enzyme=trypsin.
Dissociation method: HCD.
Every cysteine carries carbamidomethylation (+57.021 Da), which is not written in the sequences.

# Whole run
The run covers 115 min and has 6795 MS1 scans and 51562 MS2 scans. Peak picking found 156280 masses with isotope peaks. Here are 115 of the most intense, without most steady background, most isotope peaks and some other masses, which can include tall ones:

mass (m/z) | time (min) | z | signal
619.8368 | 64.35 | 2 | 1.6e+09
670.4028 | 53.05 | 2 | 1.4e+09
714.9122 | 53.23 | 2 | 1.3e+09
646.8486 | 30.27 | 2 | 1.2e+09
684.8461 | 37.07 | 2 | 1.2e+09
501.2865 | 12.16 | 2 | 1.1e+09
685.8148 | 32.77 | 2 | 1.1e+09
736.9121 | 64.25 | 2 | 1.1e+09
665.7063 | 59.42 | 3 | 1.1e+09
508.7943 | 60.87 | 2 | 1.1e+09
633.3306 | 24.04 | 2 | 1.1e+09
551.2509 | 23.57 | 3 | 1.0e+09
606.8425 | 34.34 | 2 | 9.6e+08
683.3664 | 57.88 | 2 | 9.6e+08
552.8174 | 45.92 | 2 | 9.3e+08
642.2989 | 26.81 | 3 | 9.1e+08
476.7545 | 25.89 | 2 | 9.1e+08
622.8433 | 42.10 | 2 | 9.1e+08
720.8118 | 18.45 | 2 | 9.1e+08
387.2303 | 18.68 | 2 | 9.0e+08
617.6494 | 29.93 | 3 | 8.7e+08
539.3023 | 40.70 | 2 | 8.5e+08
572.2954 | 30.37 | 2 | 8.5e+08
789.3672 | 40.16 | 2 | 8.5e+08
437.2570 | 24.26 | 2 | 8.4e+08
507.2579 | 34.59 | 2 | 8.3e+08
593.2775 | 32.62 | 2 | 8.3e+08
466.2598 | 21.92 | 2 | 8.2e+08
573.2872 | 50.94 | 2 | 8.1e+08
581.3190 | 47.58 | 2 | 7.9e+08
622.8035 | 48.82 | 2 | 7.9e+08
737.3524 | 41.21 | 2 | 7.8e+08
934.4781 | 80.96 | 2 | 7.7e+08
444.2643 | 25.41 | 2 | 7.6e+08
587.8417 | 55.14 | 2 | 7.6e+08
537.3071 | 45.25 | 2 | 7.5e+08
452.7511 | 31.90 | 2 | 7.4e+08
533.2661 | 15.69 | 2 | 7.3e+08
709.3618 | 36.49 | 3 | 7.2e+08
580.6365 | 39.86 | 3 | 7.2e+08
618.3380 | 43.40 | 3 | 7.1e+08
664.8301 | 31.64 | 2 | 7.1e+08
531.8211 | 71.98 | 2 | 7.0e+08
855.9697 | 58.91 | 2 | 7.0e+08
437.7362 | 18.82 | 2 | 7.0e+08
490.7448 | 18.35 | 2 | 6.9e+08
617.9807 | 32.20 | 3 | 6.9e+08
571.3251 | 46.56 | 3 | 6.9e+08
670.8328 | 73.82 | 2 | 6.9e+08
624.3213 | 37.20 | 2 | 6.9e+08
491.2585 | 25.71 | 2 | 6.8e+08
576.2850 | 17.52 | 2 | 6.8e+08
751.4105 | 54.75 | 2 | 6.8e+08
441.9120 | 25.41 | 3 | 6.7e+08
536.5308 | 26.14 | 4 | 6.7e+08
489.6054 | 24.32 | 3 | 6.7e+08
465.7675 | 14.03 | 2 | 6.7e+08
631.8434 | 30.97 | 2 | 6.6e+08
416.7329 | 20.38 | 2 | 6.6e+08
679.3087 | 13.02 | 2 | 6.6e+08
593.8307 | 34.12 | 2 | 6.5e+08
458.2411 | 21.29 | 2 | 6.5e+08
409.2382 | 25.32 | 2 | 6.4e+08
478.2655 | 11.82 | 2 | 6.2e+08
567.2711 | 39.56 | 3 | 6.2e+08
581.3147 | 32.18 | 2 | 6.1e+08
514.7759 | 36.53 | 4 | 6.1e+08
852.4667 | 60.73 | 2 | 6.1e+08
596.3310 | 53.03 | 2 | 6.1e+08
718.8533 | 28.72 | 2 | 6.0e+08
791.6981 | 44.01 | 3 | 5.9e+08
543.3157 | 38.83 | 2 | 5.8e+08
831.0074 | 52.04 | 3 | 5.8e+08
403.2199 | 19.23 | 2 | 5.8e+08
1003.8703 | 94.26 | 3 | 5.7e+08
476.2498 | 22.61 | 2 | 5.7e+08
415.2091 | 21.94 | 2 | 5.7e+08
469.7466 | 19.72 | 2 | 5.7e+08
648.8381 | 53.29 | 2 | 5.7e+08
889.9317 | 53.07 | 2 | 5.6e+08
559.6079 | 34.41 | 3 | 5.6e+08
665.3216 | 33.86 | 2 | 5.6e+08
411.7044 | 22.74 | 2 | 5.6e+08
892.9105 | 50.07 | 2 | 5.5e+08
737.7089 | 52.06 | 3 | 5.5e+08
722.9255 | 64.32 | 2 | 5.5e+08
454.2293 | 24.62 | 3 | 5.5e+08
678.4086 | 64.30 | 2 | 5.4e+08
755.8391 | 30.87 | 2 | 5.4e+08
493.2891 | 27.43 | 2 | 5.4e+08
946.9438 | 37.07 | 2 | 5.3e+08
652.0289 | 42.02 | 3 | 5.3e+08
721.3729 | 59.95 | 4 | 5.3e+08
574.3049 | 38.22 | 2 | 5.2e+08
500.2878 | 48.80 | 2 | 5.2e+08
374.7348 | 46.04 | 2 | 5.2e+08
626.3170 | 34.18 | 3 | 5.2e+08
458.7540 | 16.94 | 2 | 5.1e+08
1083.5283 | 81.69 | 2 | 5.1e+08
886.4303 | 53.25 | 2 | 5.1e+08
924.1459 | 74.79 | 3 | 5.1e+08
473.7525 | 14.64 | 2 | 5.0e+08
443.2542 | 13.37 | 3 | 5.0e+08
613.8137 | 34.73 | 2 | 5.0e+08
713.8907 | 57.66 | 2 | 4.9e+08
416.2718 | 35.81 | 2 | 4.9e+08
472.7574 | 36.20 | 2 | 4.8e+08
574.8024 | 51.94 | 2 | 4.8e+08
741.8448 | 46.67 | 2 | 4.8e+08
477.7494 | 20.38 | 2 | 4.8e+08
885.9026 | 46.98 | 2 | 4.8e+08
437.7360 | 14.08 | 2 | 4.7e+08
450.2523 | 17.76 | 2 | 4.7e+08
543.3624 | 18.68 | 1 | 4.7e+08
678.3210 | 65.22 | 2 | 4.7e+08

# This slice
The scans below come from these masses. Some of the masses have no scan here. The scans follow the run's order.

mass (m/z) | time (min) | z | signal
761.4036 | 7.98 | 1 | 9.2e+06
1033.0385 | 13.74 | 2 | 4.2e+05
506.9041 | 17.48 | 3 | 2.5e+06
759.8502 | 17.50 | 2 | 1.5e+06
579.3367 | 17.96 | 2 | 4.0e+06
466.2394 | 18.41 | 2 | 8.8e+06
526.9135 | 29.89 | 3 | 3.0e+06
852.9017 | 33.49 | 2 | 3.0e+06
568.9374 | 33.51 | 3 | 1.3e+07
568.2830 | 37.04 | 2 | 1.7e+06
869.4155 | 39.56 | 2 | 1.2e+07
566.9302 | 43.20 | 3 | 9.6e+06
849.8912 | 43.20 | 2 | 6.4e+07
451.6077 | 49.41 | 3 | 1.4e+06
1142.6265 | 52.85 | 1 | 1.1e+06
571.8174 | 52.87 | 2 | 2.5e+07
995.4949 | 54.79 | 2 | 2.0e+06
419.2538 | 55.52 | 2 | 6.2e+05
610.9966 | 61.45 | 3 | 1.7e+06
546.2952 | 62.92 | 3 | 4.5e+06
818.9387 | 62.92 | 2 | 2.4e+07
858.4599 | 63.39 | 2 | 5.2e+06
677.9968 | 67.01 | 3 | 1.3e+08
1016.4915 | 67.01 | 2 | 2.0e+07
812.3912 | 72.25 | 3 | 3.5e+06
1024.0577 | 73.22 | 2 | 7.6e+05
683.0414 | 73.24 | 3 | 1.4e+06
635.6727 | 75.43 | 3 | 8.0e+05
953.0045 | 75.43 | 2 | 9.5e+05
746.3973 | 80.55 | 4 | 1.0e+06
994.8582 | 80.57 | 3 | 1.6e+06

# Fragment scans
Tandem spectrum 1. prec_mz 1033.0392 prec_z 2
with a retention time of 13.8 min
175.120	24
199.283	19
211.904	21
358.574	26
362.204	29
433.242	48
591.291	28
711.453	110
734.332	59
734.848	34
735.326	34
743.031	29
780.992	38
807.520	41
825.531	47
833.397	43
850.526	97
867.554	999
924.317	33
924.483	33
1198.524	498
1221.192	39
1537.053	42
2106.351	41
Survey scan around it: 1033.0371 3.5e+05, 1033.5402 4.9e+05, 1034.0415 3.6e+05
Rank 1: no peptide assigned

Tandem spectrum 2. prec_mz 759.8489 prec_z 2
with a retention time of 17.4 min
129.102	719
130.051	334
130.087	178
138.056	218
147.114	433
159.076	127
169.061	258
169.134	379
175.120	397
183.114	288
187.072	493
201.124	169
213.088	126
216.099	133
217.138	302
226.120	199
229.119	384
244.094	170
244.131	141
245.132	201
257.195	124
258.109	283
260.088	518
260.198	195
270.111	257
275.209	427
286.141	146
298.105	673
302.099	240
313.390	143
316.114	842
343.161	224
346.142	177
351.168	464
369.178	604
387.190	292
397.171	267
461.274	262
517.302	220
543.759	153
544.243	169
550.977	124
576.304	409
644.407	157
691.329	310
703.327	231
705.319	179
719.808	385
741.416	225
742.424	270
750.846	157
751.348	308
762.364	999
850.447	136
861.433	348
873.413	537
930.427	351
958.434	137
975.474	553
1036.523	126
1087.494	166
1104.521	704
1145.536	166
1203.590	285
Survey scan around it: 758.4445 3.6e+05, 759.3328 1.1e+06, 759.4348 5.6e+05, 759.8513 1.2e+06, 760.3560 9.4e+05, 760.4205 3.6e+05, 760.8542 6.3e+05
Rank 1: EGEVENVADDADKK (99%)
Ion assignments: y1-H2O 129.102 | y1-NH3 130.087 | y1 147.114 | a2 159.076 | b2-H2O 169.061 | b2 187.072 | int EV-CO 201.124 | int EN-CO 216.099 | int EV 229.119 | int EN 244.094 | int DK 244.131 | y2 275.209 | int GEV 286.141 | b3-H2O 298.105 | int ADD 302.099 | b3 316.114 | int VEN 343.161 | b4-H2O 397.171 | y4 461.274 | y10-H2O^2 543.759 | y5 576.304 | y6 691.329 | precursor-H2O^2 750.846 | y7 762.364 | y8 861.433 | y9 975.474 | y10-NH3 1087.494 | y10 1104.521 | y11 1203.590

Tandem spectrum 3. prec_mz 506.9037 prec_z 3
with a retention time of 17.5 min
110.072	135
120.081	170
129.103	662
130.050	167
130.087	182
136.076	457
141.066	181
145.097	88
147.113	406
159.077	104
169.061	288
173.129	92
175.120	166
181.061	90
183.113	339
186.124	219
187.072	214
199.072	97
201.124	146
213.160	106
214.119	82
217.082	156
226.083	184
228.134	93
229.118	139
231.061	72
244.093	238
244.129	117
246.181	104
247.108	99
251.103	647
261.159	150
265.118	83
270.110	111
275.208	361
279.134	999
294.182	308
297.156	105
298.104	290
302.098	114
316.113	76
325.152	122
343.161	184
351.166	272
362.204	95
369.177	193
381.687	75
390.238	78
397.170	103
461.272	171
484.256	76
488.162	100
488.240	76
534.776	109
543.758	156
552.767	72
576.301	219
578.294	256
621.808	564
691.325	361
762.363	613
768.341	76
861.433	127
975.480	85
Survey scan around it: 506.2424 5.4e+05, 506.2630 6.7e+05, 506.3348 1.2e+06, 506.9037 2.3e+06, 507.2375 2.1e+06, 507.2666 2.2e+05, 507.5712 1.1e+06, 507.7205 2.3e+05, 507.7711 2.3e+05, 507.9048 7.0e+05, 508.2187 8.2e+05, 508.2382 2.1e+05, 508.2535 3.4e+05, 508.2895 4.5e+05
Same neutral mass as scan 2, at another charge and at about the same time. Shared peaks include scan 2's y1, y2, y4, y5, y6, y7, y8 and y9.
Rank 1: EGEVENVADDADKK (99%)
Ion assignments: y1-H2O 129.103 | y1-NH3 130.087 | y1 147.113 | a2 159.077 | b2-H2O 169.061 | b2 187.072 | y2 275.208 | b3-H2O 298.104 | int ADD 302.098 | b3 316.113 | int VEN-H2O 325.152 | int VEN 343.161 | y7^2 381.687 | y3 390.238 | b4-H2O 397.170 | y4 461.272 | y9^2 488.240 | y10-H2O^2 543.758 | y10^2 552.767 | y5 576.301 | y6 691.325 | y7 762.363 | y8 861.433 | y9 975.480

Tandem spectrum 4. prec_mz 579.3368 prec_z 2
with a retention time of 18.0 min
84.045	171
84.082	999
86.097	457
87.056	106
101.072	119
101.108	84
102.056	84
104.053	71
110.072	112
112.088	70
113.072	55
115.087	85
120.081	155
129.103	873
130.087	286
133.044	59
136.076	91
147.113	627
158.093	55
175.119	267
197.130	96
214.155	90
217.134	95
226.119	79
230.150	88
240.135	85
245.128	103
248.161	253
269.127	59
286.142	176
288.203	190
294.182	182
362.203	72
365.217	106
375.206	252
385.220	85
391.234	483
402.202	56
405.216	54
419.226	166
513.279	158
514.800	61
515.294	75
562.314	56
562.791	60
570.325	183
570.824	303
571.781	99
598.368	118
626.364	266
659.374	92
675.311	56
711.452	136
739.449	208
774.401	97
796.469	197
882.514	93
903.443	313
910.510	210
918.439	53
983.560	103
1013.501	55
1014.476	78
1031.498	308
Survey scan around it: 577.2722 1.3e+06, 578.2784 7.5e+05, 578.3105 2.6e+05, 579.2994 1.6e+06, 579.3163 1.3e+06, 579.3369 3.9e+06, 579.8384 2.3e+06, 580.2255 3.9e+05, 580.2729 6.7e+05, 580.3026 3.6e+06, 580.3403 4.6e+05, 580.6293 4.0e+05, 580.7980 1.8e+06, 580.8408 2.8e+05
Rank 1: RVEQLLGNTK (99%)
Ion assignments: imm. E-H2O 84.045 | imm. K-NH3 84.082 | imm. L/I 86.097 | imm. N 87.056 | imm. Q 101.072 | imm. K 101.108 | imm. E 102.056 | imm. R-NH3 112.088 | y1-H2O 129.103 | y1-NH3 130.087 | y1 147.113 | y2-H2O 230.150 | y2 248.161 | y3 362.203 | b3 385.220 | y4-NH3 402.202 | y4 419.226 | b4 513.279 | precursor-H2O^2 570.325 | precursor-NH3^2 570.824 | a5 598.368 | b5 626.364 | a6 711.452 | b6 739.449 | b7 796.469 | a8 882.514 | b8 910.510 | y9-H2O 983.560
Probable co-eluting peptide: KQEDELEIR (2+, m/z 580.30): y1 175.119 | y2 288.203 | y5 659.374 | y6 774.401 | y7 903.443 | y8 1031.498

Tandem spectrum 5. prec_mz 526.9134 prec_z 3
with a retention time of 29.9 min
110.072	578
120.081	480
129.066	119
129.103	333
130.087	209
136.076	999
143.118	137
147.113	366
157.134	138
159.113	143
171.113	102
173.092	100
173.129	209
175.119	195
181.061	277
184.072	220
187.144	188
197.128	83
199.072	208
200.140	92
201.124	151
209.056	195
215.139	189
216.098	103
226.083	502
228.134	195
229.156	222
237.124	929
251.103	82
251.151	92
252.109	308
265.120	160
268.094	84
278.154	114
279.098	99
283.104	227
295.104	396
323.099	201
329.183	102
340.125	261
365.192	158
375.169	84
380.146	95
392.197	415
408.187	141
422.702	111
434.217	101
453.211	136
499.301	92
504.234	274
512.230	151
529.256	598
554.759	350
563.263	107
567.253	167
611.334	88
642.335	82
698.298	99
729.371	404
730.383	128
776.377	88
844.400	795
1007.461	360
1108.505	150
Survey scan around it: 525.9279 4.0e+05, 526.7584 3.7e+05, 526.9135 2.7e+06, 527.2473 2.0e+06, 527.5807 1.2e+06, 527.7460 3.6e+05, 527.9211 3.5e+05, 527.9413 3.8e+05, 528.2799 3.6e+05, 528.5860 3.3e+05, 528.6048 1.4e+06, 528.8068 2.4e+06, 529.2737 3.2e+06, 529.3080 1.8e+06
Rank 1: ENGGLTYDSIHNMK (99%)
Ion assignments: imm. H 110.072 | y1-H2O 129.103 | y1-NH3 130.087 | imm. Y 136.076 | int GL-CO 143.118 | y1 147.113 | int GL 171.113 | int SI-CO 173.129 | int LT-CO 187.144 | int LT-H2O 197.128 | int SI 201.124 | int LT 215.139 | a2 216.098 | b2-H2O 226.083 | int GGL 228.134 | int TY-CO 237.124 | int YD-CO 251.103 | int IH 251.151 | int HN 252.109 | int TY 265.120 | y2 278.154 | int YD 279.098 | b3-H2O 283.104 | int GGLT 329.183 | b4-H2O 340.125 | y6^2 365.192 | y3-NH3 375.169 | int TYD 380.146 | y3 392.197 | y7^2 422.702 | b5-H2O 453.211 | y8^2 504.234 | y4-NH3 512.230 | y4 529.256 | y9^2 554.759 | y5 642.335 | y6 729.371 | y7 844.400 | y8 1007.461 | y9 1108.505

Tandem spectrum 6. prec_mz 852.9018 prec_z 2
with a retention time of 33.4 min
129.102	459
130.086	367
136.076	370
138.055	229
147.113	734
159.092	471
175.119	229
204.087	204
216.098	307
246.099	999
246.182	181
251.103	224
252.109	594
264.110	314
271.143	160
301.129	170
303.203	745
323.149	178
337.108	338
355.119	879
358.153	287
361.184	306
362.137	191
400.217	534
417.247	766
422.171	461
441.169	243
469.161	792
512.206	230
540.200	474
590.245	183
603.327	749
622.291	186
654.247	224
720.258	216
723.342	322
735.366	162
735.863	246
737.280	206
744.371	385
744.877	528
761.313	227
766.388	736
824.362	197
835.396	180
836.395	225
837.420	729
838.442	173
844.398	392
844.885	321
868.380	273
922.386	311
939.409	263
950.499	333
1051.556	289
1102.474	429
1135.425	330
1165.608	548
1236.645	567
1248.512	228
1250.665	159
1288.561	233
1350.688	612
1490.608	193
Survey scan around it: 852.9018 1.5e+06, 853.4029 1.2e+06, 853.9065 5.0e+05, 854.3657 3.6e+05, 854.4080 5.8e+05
Rank 1: GCHNANTLAYWNGVK (99%)
Ion assignments: y1-H2O 129.102 | y1-NH3 130.086 | imm. Y 136.076 | y1 147.113 | imm. W 159.092 | int NT 216.098 | y2 246.182 | int HN 252.109 | int NGV 271.143 | int WN 301.129 | y3 303.203 | int HNA 323.149 | b3-H2O 337.108 | b3 355.119 | int WNG 358.153 | y4-NH3 400.217 | y4 417.247 | a4 441.169 | b4 469.161 | a5 512.206 | b5 540.200 | y5 603.327 | b6 654.247 | y13-H2O^2 735.366 | y13-NH3^2 735.863 | b7-H2O 737.280 | y13^2 744.371 | y13^2 iso1 744.877 | y6 766.388 | y7 837.420 | precursor-NH3^2 844.398 | b8 868.380 | b9-NH3 922.386 | b9 939.409 | y8 950.499 | y9 1051.556 | b10 1102.474 | y10 1165.608 | y11 1236.645 | b11 1288.561 | y12 1350.688

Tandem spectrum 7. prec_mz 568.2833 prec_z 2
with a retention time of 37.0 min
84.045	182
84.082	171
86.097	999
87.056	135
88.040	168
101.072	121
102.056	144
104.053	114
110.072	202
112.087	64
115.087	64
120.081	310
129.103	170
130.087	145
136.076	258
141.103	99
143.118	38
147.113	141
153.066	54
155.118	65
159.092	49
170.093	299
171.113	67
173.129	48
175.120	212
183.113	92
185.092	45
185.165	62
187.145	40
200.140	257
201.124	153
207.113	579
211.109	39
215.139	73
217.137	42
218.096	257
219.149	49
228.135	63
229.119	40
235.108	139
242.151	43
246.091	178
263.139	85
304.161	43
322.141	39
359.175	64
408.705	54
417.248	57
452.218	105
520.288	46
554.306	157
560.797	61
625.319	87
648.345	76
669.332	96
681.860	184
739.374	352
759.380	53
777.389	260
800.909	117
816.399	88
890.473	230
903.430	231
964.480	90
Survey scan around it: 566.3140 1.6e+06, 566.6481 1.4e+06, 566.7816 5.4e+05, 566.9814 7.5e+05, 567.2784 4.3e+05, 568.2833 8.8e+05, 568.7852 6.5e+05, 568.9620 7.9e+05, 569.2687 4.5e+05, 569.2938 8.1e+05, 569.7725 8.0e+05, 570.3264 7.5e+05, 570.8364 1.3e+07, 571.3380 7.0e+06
Rank 1: NMIEQTRPF (85%)
Ion assignments: imm. E-H2O 84.045 | imm. L/I 86.097 | a1 87.056 | imm. Q 101.072 | imm. E 102.056 | imm. M 104.053 | imm. R-NH3 112.087 | imm. F 120.081 | a2 218.096 | b2 246.091 | y2 263.139 | b3 359.175 | y4 520.288 | y5 648.345 | y6-H2O 759.380 | y6 777.389 | y7 890.473

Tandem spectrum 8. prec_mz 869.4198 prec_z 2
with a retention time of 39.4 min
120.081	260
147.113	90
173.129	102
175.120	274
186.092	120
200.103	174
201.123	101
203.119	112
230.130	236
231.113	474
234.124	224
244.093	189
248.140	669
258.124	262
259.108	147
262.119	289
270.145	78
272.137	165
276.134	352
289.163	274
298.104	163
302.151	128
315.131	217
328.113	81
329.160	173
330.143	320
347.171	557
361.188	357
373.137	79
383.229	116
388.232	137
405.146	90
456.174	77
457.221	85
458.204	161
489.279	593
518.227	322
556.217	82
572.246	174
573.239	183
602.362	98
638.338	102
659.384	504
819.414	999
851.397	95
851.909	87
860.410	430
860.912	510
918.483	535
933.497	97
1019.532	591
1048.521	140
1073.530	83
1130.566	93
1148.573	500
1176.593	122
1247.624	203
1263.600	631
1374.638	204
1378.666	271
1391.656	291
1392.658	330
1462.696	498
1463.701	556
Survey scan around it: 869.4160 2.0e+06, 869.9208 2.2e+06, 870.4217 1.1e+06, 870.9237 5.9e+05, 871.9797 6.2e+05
Rank 1: QFAQDETVCGITVNR (99%)
Ion assignments: imm. F 120.081 | int TV-CO 173.129 | y1 175.120 | int AQ 200.103 | int TV 201.123 | int QD 244.093 | a2 248.140 | b2-H2O 258.124 | b2-NH3 259.108 | y2-NH3 272.137 | b2 276.134 | y2 289.163 | int AQD 315.131 | b3-H2O 329.160 | b3-NH3 330.143 | b3 347.171 | int QDE 373.137 | y3 388.232 | b4-H2O 457.221 | b4-NH3 458.204 | y4 489.279 | b5-H2O 572.246 | y5 602.362 | y6 659.384 | y7 819.414 | precursor-H2O^2 860.410 | precursor-H2O^2 iso1 860.912 | y8 918.483 | y9 1019.532 | y10-H2O 1130.566 | y10 1148.573 | y11 1263.600 | y12-NH3 1374.638 | y12 1391.656 | y12 iso1 1392.658 | y13 1462.696 | y13 iso1 1463.701

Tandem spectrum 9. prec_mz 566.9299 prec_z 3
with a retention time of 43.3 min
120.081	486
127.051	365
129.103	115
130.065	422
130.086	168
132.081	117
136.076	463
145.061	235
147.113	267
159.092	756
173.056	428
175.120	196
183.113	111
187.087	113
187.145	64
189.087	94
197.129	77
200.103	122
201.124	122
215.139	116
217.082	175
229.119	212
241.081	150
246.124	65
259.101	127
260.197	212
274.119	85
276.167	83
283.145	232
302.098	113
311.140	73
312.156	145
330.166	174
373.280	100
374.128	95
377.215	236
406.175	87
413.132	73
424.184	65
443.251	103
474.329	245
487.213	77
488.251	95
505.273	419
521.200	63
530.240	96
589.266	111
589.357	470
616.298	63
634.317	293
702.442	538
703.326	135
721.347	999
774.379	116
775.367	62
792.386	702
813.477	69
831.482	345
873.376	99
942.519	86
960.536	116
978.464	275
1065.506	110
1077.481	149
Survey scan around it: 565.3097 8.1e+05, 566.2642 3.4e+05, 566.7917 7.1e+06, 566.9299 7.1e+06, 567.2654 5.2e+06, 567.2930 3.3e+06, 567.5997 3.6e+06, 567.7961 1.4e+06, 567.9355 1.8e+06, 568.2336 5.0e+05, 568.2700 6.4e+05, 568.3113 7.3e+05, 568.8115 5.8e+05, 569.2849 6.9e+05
Rank 1: LDSGNFSWASEQTTR (99%)
Ion assignments: imm. F 120.081 | int SG-H2O 127.051 | int SG 145.061 | imm. W 159.092 | y1 175.120 | int SE-CO 189.087 | a2 201.124 | int SE 217.082 | b2 229.119 | int SW-CO 246.124 | int SW 274.119 | y2 276.167 | y3 377.215 | int SGNF 406.175 | b5 487.213 | y4-NH3 488.251 | y4 505.273 | y5 634.317 | y6 721.347 | y7-H2O 774.379 | y7 792.386 | y8 978.464 | y9 1065.506

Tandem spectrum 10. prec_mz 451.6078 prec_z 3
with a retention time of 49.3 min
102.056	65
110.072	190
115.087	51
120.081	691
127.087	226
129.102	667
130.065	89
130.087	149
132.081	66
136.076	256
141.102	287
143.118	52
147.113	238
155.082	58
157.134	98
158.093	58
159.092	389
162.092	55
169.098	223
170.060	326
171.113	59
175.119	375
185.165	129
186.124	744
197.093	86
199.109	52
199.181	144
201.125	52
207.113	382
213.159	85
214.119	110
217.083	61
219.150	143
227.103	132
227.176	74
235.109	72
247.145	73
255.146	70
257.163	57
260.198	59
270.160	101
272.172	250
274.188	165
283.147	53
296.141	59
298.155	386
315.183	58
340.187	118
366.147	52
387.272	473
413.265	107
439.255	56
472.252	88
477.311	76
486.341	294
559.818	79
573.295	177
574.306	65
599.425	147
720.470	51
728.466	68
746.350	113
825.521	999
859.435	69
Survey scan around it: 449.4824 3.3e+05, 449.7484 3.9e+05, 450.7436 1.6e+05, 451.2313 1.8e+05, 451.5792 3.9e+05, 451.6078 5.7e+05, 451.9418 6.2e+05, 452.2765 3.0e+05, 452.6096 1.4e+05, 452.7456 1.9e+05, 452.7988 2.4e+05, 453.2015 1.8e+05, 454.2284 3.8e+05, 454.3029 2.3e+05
Rank 1: NVWKPELVLVR (99%)
Ion assignments: imm. E 102.056 | y1-NH3 158.093 | imm. W 159.092 | y1 175.119 | a2 186.124 | b2-NH3 197.093 | b2 214.119 | y2-NH3 257.163 | y2 274.188 | int PEL 340.187 | y3 387.272 | y7^2 413.265 | int PELV 439.255 | y8^2 477.311 | y4 486.341 | y5 599.425 | y6 728.466 | y7 825.521

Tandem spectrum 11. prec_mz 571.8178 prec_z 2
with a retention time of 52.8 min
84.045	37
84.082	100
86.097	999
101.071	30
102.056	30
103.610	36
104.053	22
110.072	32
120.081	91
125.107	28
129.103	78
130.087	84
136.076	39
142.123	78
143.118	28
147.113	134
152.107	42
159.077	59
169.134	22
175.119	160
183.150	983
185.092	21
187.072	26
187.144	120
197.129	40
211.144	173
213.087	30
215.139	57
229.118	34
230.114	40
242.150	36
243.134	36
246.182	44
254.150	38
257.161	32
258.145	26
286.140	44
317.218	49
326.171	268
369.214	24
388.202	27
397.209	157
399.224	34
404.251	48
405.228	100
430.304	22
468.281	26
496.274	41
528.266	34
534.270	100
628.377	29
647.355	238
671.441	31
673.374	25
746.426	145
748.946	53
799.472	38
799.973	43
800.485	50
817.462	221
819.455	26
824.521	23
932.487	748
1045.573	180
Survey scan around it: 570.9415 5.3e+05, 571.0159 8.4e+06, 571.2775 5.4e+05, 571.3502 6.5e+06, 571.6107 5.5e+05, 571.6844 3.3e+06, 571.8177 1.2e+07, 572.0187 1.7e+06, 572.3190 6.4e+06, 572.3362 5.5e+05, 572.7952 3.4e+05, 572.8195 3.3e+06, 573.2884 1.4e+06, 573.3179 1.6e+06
Rank 1: PIDAVIEMVR (99%)
Ion assignments: imm. E-H2O 84.045 | imm. L/I 86.097 | imm. E 102.056 | imm. M 104.053 | int DA-CO 159.077 | y1 175.119 | a2 183.150 | int DA 187.072 | b2 211.144 | int IE-CO 215.139 | int ID 229.118 | int IE 243.134 | y2-NH3 257.161 | int DAV 286.140 | b3 326.171 | a4 369.214 | y3-NH3 388.202 | b4 397.209 | int IDAV 399.224 | y3 405.228 | a5 468.281 | b5 496.274 | y4 534.270 | y5 647.355 | y6 746.426 | y7 817.462 | y8 932.487 | y9 1045.573

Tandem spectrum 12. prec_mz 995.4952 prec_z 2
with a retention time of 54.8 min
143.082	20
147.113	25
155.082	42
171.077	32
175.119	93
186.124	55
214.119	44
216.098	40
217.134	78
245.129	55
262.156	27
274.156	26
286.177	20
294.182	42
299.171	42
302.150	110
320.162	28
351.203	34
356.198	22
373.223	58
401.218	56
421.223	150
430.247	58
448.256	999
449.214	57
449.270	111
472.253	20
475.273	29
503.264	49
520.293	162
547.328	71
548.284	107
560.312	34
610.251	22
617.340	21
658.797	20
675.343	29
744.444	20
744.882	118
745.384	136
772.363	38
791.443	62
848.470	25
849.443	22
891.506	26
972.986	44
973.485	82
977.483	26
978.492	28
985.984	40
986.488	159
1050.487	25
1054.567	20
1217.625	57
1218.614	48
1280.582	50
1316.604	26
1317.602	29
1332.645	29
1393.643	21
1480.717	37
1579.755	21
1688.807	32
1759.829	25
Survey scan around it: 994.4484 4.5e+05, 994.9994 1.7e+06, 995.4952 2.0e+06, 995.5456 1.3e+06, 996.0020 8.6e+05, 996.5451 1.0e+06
Rank 1: NVATDRDYYFALANTVR at M+1 (99%)
Ion assignments: y1 175.119 | a2 186.124 | b2 214.119 | y4-NH3 472.253 | y5 560.312 | b11^2 658.797 | y7 744.444 | y12^2 744.882 | y12^2 iso1 745.384 | b7 772.363 | y8 891.506 | precursor-H2O^2 985.984 | precursor-NH3^2 986.488 | y9 1054.567 | y10 1217.625 | b11 1316.604 | b11 iso1 1317.602 | y11 1332.645

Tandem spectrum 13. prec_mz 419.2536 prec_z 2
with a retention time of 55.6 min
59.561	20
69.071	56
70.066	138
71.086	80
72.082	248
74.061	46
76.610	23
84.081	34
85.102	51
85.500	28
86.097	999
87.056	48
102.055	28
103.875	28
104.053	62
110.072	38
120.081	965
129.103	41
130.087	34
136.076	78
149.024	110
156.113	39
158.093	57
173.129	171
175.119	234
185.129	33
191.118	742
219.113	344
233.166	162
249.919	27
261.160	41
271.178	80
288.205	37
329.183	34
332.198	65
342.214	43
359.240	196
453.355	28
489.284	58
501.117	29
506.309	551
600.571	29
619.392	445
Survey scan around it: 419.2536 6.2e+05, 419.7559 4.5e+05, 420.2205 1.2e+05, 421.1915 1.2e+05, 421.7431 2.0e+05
Rank 1: AFIFALR (99%)
Ion assignments: imm. L/I 86.097 | imm. F 120.081 | y1-NH3 158.093 | y1 175.119 | int AL 185.129 | a2 191.118 | b2 219.113 | int FI-CO 233.166 | int FI 261.160 | y2-NH3 271.178 | y2 288.205 | b3 332.198 | y3-NH3 342.214 | y3 359.240 | y4-NH3 489.284 | y4 506.309 | y5 619.392

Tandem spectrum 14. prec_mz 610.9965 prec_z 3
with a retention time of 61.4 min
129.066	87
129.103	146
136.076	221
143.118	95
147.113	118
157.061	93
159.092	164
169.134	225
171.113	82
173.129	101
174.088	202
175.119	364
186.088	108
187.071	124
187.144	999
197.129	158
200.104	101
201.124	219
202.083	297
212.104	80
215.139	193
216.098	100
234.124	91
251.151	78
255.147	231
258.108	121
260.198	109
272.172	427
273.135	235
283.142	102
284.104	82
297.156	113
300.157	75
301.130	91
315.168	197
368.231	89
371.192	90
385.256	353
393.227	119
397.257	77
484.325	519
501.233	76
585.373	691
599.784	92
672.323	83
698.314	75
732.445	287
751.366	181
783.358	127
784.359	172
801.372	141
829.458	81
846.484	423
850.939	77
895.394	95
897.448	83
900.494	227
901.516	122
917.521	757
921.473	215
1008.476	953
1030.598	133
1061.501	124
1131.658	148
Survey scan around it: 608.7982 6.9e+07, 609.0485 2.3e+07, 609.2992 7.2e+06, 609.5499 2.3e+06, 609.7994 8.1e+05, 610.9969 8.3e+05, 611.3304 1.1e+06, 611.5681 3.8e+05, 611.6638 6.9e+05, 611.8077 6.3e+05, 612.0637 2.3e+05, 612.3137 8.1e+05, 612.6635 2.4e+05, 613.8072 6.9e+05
Rank 1: NSLGEAQTIANFTVLPR (99%)
Ion assignments: int LG-CO 143.118 | int LG 171.113 | int SL-CO 173.129 | a2 174.088 | y1 175.119 | int AN 186.088 | int GE 187.071 | int TI-CO 187.144 | int TI-H2O 197.129 | int AQ 200.104 | int SL 201.124 | b2 202.083 | int TI 215.139 | y2-NH3 255.147 | int GEA 258.108 | y2 272.172 | b3-H2O 297.156 | int LGE 300.157 | b3 315.168 | y3-NH3 368.231 | int LGEA 371.192 | y3 385.256 | y4 484.325 | b5 501.233 | y5 585.373 | y6 732.445 | b8-H2O 783.358 | b8 801.372 | y7-NH3 829.458 | y7 846.484 | y8-NH3 900.494 | y8 917.521 | y9 1030.598 | y10 1131.658

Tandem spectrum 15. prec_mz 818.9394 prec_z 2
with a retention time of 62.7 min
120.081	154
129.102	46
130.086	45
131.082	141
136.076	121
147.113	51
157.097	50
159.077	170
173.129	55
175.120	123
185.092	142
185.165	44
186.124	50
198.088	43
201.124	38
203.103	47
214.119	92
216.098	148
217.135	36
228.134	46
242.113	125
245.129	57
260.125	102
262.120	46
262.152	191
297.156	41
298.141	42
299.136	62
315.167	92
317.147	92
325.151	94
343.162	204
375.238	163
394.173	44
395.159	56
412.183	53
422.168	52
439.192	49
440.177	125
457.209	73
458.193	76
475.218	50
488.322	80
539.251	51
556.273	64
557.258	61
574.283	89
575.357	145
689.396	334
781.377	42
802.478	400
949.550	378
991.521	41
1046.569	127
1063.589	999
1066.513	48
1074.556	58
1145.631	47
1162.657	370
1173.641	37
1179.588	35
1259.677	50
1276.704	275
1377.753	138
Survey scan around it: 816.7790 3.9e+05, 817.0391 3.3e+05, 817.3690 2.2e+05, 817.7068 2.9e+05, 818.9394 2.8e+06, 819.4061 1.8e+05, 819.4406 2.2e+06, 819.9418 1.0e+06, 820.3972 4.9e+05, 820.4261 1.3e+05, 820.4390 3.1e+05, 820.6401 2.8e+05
Rank 1: SATTNVNFLNSIISR (99%)
Ion assignments: imm. F 120.081 | a2 131.082 | b2 159.077 | int SI-CO 173.129 | y1 175.120 | int TT-H2O 185.092 | int NV-CO 186.124 | int TN-H2O 198.088 | int SI 201.124 | int TT 203.103 | int NV 214.119 | int TN 216.098 | int LN 228.134 | b3-H2O 242.113 | y2-NH3 245.129 | b3 260.125 | int NF 262.120 | y2 262.152 | int TNV-H2O 297.156 | int TTN-H2O 299.136 | int TNV 315.167 | int TTN 317.147 | b4-H2O 343.162 | y3 375.238 | b5-H2O 457.209 | b5-NH3 458.193 | b5 475.218 | y4 488.322 | b6-H2O 556.273 | b6-NH3 557.258 | b6 574.283 | y5 575.357 | y6 689.396 | y7 802.478 | y8 949.550 | y9-NH3 1046.569 | y9 1063.589 | y10-NH3 1145.631 | y10 1162.657 | y11-NH3 1259.677 | y11 1276.704 | y12 1377.753

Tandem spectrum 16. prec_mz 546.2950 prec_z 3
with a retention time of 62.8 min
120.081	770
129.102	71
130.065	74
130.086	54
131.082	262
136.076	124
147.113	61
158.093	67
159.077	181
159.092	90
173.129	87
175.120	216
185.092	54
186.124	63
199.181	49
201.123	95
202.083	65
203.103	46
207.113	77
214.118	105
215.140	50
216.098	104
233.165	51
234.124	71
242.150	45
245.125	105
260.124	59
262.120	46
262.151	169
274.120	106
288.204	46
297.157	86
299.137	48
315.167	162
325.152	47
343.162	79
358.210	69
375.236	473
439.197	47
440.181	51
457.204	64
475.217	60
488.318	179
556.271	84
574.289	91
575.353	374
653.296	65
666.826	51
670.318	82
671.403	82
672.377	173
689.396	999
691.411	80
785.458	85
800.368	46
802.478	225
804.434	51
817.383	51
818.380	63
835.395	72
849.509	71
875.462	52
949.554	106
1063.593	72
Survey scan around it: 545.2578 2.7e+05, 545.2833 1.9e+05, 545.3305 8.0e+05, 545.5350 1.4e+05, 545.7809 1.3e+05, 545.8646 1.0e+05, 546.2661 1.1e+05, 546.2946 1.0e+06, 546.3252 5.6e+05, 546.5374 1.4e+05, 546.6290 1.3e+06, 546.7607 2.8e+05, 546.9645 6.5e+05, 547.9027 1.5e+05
The same neutral mass as scan 15, at another charge and at about the same time. The peaks in common include that scan's y2, y3, y4, y5, y6, y7, y8 and y9.
Rank 1: SATTNVNFLNSIISR (99%)
Ion assignments: imm. F 120.081 | a2 131.082 | y1-NH3 158.093 | b2 159.077 | int SI-CO 173.129 | y1 175.120 | int TT-H2O 185.092 | int NV-CO 186.124 | int SI 201.123 | int NS 202.083 | int TT 203.103 | int NV 214.118 | int TN 216.098 | int NF-CO 234.124 | y2-NH3 245.125 | b3 260.124 | int NF 262.120 | y2 262.151 | int TNV-H2O 297.157 | int TNV 315.167 | b4-H2O 343.162 | y3-NH3 358.210 | y3 375.236 | b5-H2O 457.204 | b5 475.217 | y4 488.318 | b6-H2O 556.271 | b6 574.289 | y5 575.353 | b7-H2O 670.318 | y6-NH3 672.377 | y6 689.396 | y7-NH3 785.458 | y7 802.478 | b8-H2O 817.383 | b8 835.395 | y8 949.554 | y9 1063.593

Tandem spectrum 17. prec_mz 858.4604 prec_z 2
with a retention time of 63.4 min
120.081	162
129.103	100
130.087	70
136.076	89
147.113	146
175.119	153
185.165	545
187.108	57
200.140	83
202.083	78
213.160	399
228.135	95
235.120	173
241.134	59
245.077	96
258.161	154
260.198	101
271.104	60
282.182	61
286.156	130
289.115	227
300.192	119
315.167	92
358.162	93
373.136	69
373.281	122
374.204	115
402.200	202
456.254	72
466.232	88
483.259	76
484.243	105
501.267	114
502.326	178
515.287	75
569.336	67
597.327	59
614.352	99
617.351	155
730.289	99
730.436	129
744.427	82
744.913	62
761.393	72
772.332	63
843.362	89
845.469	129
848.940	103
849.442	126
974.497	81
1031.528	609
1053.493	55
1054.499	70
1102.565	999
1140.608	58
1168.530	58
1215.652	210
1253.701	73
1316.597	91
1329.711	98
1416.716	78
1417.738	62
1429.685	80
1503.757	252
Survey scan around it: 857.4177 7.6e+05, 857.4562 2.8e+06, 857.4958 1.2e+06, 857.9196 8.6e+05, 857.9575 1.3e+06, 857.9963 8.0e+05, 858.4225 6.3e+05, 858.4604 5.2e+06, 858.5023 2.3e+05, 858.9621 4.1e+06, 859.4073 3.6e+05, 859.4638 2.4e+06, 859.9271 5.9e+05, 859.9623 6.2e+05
Rank 1: LVSSNIAGEDIDELLK (99%)
Ion assignments: y1-H2O 129.103 | y1-NH3 130.087 | y1 147.113 | a2 185.165 | int VS 187.108 | int NI-CO 200.140 | int SN 202.083 | b2 213.160 | int NI 228.135 | int ED 245.077 | y2 260.198 | int SSN-H2O 271.104 | b3-H2O 282.182 | int SSN 289.115 | b3 300.192 | int SNI 315.167 | int EDI 358.162 | int AGED 373.136 | y3 373.281 | int SSNI 402.200 | b5-H2O 483.259 | b5-NH3 484.243 | b5 501.267 | y4 502.326 | b6-NH3 597.327 | b6 614.352 | y5 617.351 | y6 730.436 | y7 845.469 | y8 974.497 | y9 1031.528 | y10 1102.565 | y11 1215.652 | y13 1416.716 | y14 1503.757

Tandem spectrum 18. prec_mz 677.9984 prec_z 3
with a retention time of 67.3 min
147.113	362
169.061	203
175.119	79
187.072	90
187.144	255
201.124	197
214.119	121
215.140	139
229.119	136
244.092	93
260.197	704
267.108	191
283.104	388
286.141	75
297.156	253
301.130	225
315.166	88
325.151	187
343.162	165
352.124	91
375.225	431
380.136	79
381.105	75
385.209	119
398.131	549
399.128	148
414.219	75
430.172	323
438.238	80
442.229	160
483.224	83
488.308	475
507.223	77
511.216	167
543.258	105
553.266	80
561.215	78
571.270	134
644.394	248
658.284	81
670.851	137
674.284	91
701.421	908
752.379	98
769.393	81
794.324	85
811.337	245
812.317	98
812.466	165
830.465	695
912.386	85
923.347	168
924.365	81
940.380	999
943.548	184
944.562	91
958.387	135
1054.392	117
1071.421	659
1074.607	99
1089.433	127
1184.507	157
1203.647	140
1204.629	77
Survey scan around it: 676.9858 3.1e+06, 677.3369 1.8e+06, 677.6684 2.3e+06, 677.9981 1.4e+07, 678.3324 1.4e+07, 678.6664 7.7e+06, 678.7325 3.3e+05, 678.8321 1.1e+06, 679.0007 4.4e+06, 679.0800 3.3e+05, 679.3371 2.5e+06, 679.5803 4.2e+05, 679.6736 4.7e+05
Rank 1: EGNDLYHEMIEGGVIDLK (99%)
Ion assignments: y1 147.113 | b2-H2O 169.061 | b2 187.072 | int DL-CO 201.124 | int GGV 214.119 | int DL 229.119 | int EGG 244.092 | y2 260.197 | int HE 267.108 | b3-H2O 283.104 | int YH 301.130 | int NDL 343.162 | y3 375.225 | int GVID 385.209 | b4-H2O 398.131 | int YHE 430.172 | y4 488.308 | b5-H2O 511.216 | int LYHE 543.258 | int YHEM 561.215 | y6 644.394 | y12^2 670.851 | b6-H2O 674.284 | y7 701.421 | y13^2 752.379 | b7-H2O 811.337 | b7-NH3 812.317 | y8 830.465 | b8-H2O 940.380 | y9 943.548 | b8 958.387 | b9-H2O 1071.421 | b9 1089.433 | b10-H2O 1184.507

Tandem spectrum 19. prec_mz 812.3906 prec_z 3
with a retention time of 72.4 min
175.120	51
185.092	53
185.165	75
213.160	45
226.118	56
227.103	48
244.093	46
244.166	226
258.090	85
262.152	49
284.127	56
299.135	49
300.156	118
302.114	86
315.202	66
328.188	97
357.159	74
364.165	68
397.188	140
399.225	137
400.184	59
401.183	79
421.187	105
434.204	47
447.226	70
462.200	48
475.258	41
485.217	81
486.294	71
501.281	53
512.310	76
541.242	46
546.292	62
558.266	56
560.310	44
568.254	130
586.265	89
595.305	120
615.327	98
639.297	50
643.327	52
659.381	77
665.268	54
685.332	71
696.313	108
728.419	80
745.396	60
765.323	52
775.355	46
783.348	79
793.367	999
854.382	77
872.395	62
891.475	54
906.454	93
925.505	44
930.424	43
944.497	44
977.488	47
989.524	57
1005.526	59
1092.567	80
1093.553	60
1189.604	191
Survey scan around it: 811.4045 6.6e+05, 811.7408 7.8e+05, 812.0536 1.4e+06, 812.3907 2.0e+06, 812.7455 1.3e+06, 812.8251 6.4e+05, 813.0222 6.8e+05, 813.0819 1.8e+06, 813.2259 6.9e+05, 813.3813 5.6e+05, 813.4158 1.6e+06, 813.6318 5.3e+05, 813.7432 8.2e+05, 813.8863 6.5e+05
Rank 1: no reliable match
Several fragments fit a peptide of similar m/z: VLDALFPCVQGGTTAIPGAFGCGK (3+, m/z 812.74): b2 213.160 | b3 328.188 | y3 364.165 | b4 399.225 | y4 421.187 | b5 512.310 | y5 568.254 | b6 659.381 | y7 696.313 | y8 793.367 | y9 906.454 | y10 977.488

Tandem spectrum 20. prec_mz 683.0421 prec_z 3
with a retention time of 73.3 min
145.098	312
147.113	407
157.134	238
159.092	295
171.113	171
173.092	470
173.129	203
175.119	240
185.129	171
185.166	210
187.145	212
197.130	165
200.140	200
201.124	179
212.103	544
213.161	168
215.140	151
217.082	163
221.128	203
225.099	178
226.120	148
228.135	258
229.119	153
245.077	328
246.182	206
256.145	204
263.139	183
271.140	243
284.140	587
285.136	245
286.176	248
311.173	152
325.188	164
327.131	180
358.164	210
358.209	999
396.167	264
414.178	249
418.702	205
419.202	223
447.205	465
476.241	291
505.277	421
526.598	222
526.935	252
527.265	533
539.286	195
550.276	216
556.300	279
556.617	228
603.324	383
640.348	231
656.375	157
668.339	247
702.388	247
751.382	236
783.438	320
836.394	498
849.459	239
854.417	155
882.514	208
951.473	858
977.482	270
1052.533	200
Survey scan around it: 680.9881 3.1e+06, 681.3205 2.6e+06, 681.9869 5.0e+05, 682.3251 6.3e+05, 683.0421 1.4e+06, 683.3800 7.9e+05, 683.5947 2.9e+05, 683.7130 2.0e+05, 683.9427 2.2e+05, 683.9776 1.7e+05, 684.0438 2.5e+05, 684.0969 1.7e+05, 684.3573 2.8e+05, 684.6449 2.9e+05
Rank 1: TALVNGVQVLTPWYFPNK (99%)
Ion assignments: a2 145.098 | y1 147.113 | imm. W 159.092 | b2 173.092 | int VNG 271.140 | b3 286.176 | y3 358.209 | y6-NH3^2 419.202 | int PWY 447.205 | y7^2 476.241 | y4 505.277 | b6-NH3 539.286 | y5 668.339 | b8 783.438 | y6 854.417 | b9 882.514 | y7 951.473

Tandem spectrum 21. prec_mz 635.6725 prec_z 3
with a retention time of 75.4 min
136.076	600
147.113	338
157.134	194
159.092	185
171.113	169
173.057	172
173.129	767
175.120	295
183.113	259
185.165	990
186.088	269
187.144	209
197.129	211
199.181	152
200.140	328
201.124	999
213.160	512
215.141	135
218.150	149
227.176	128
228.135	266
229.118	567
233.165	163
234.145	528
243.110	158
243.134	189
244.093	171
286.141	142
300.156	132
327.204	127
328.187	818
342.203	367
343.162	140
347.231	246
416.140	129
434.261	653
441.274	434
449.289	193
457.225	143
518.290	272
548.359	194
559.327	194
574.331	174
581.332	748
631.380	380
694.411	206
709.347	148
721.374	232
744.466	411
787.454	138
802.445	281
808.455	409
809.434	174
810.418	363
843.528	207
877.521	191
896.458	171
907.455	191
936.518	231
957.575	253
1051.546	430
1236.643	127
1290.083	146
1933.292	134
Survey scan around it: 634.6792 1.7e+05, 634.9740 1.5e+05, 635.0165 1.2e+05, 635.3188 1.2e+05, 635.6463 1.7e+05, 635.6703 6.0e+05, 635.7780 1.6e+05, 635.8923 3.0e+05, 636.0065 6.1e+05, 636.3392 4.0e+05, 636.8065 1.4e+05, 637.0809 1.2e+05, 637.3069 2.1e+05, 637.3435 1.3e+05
Rank 1: VIDLLDGQDGANLFSLSK (99%)
Ion assignments: y1 147.113 | a2 185.165 | b2 213.160 | y2 234.145 | int GAN 243.110 | int DGA 244.093 | int LDG 286.141 | b3 328.187 | int IDL 342.203 | y3 347.231 | int DGQD 416.140 | y4 434.261 | b4 441.274 | y5 581.332 | y6 694.411 | y7 808.455 | y9 936.518 | y10 1051.546

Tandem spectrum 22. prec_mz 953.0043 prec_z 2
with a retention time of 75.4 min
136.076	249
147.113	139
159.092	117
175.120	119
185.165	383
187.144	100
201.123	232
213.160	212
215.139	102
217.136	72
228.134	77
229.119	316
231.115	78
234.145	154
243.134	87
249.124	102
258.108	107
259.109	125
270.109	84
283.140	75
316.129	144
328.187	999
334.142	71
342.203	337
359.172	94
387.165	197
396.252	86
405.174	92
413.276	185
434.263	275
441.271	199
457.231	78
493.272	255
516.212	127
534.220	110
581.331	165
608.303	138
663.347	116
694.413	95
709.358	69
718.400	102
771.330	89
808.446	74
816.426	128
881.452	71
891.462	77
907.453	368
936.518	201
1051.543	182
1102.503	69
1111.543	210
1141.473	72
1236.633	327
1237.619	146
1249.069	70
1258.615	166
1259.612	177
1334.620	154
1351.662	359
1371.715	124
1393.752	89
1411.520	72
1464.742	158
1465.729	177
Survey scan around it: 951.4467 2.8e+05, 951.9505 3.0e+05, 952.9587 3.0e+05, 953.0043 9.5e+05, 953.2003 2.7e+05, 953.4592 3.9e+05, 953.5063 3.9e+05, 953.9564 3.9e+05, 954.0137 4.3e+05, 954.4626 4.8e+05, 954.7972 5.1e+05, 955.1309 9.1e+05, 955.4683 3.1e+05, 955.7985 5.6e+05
The same neutral mass as scan 21, at another charge and at about the same time. The peaks in common include scan 21's b4, y1, y2, y4, y5, y6, y9 and y10.
Rank 1: VIDLLDGQDGANLFSLSK (99%)
Ion assignments: y1 147.113 | a2 185.165 | b2 213.160 | y2 234.145 | b3 328.187 | int IDL 342.203 | a4 413.276 | y4 434.263 | b4 441.271 | int DLLD 457.231 | y5 581.331 | y6 694.413 | y9 936.518 | y10 1051.543 | y12 1236.633 | y13-NH3 1334.620 | y13 1351.662 | y14 1464.742

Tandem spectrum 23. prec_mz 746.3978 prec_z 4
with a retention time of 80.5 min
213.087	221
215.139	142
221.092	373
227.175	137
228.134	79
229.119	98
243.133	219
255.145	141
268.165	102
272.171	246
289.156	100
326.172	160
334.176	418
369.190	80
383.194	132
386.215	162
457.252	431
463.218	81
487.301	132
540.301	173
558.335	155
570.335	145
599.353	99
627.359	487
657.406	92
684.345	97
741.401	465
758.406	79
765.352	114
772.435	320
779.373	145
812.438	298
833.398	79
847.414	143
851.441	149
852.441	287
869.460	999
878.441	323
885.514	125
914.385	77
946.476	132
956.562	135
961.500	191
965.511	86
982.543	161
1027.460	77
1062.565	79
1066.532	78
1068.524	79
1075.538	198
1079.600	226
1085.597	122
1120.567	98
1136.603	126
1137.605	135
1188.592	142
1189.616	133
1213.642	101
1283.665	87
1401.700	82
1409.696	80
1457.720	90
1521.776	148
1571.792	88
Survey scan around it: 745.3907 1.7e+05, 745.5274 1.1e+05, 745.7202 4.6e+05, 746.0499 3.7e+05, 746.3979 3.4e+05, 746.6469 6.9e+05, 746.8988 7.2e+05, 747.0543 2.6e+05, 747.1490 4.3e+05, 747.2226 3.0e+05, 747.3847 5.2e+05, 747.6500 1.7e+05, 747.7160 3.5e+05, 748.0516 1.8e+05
Rank 1: GYILEVYGTHFQLPDLGPIGANGLANPR (99%)
Ion assignments: int PD 213.087 | int LE-CO 215.139 | b2 221.092 | int IL 227.175 | int EV 229.119 | int LE 243.133 | y2-NH3 255.145 | int LGP 268.165 | y2 272.171 | int LPD 326.172 | b3 334.176 | y3-NH3 369.190 | int PDLG 383.194 | y3 386.215 | y4 457.252 | y11^2 540.301 | y5 570.335 | y6 627.359 | y7 741.401 | y8 812.438 | y9 869.460 | y10-NH3 965.511 | y10 982.543 | y11-NH3 1062.565 | y11 1079.600 | b13 1521.776

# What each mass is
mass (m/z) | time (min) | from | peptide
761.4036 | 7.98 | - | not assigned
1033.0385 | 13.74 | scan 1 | not assigned
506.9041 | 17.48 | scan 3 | EGEVENVADDADKK
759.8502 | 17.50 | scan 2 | EGEVENVADDADKK
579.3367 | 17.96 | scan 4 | RVEQLLGNTK
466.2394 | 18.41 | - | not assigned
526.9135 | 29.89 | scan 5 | ENGGLTYDSIHNMK
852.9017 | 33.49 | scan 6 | GCHNANTLAYWNGVK
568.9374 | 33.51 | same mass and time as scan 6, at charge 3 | GCHNANTLAYWNGVK
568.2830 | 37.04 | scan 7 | NMIEQTRPF
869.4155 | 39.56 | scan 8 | QFAQDETVCGITVNR
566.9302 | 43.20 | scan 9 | LDSGNFSWASEQTTR
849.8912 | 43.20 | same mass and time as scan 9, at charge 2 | LDSGNFSWASEQTTR
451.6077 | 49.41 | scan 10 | NVWKPELVLVR
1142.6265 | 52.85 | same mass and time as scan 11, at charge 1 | PIDAVIEMVR
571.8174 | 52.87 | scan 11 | PIDAVIEMVR
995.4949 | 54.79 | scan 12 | NVATDRDYYFALANTVR at M+1
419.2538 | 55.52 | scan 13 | AFIFALR
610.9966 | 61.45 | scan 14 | NSLGEAQTIANFTVLPR
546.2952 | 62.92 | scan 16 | SATTNVNFLNSIISR
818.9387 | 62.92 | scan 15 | SATTNVNFLNSIISR
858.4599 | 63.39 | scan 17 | LVSSNIAGEDIDELLK
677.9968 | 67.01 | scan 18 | EGNDLYHEMIEGGVIDLK
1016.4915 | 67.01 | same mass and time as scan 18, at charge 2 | EGNDLYHEMIEGGVIDLK
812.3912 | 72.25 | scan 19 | not assigned
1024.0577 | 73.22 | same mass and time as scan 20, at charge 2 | TALVNGVQVLTPWYFPNK
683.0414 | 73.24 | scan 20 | TALVNGVQVLTPWYFPNK
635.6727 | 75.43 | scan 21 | VIDLLDGQDGANLFSLSK
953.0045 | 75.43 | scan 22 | VIDLLDGQDGANLFSLSK
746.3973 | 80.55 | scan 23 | GYILEVYGTHFQLPDLGPIGANGLANPR
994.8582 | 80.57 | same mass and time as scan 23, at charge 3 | GYILEVYGTHFQLPDLGPIGANGLANPR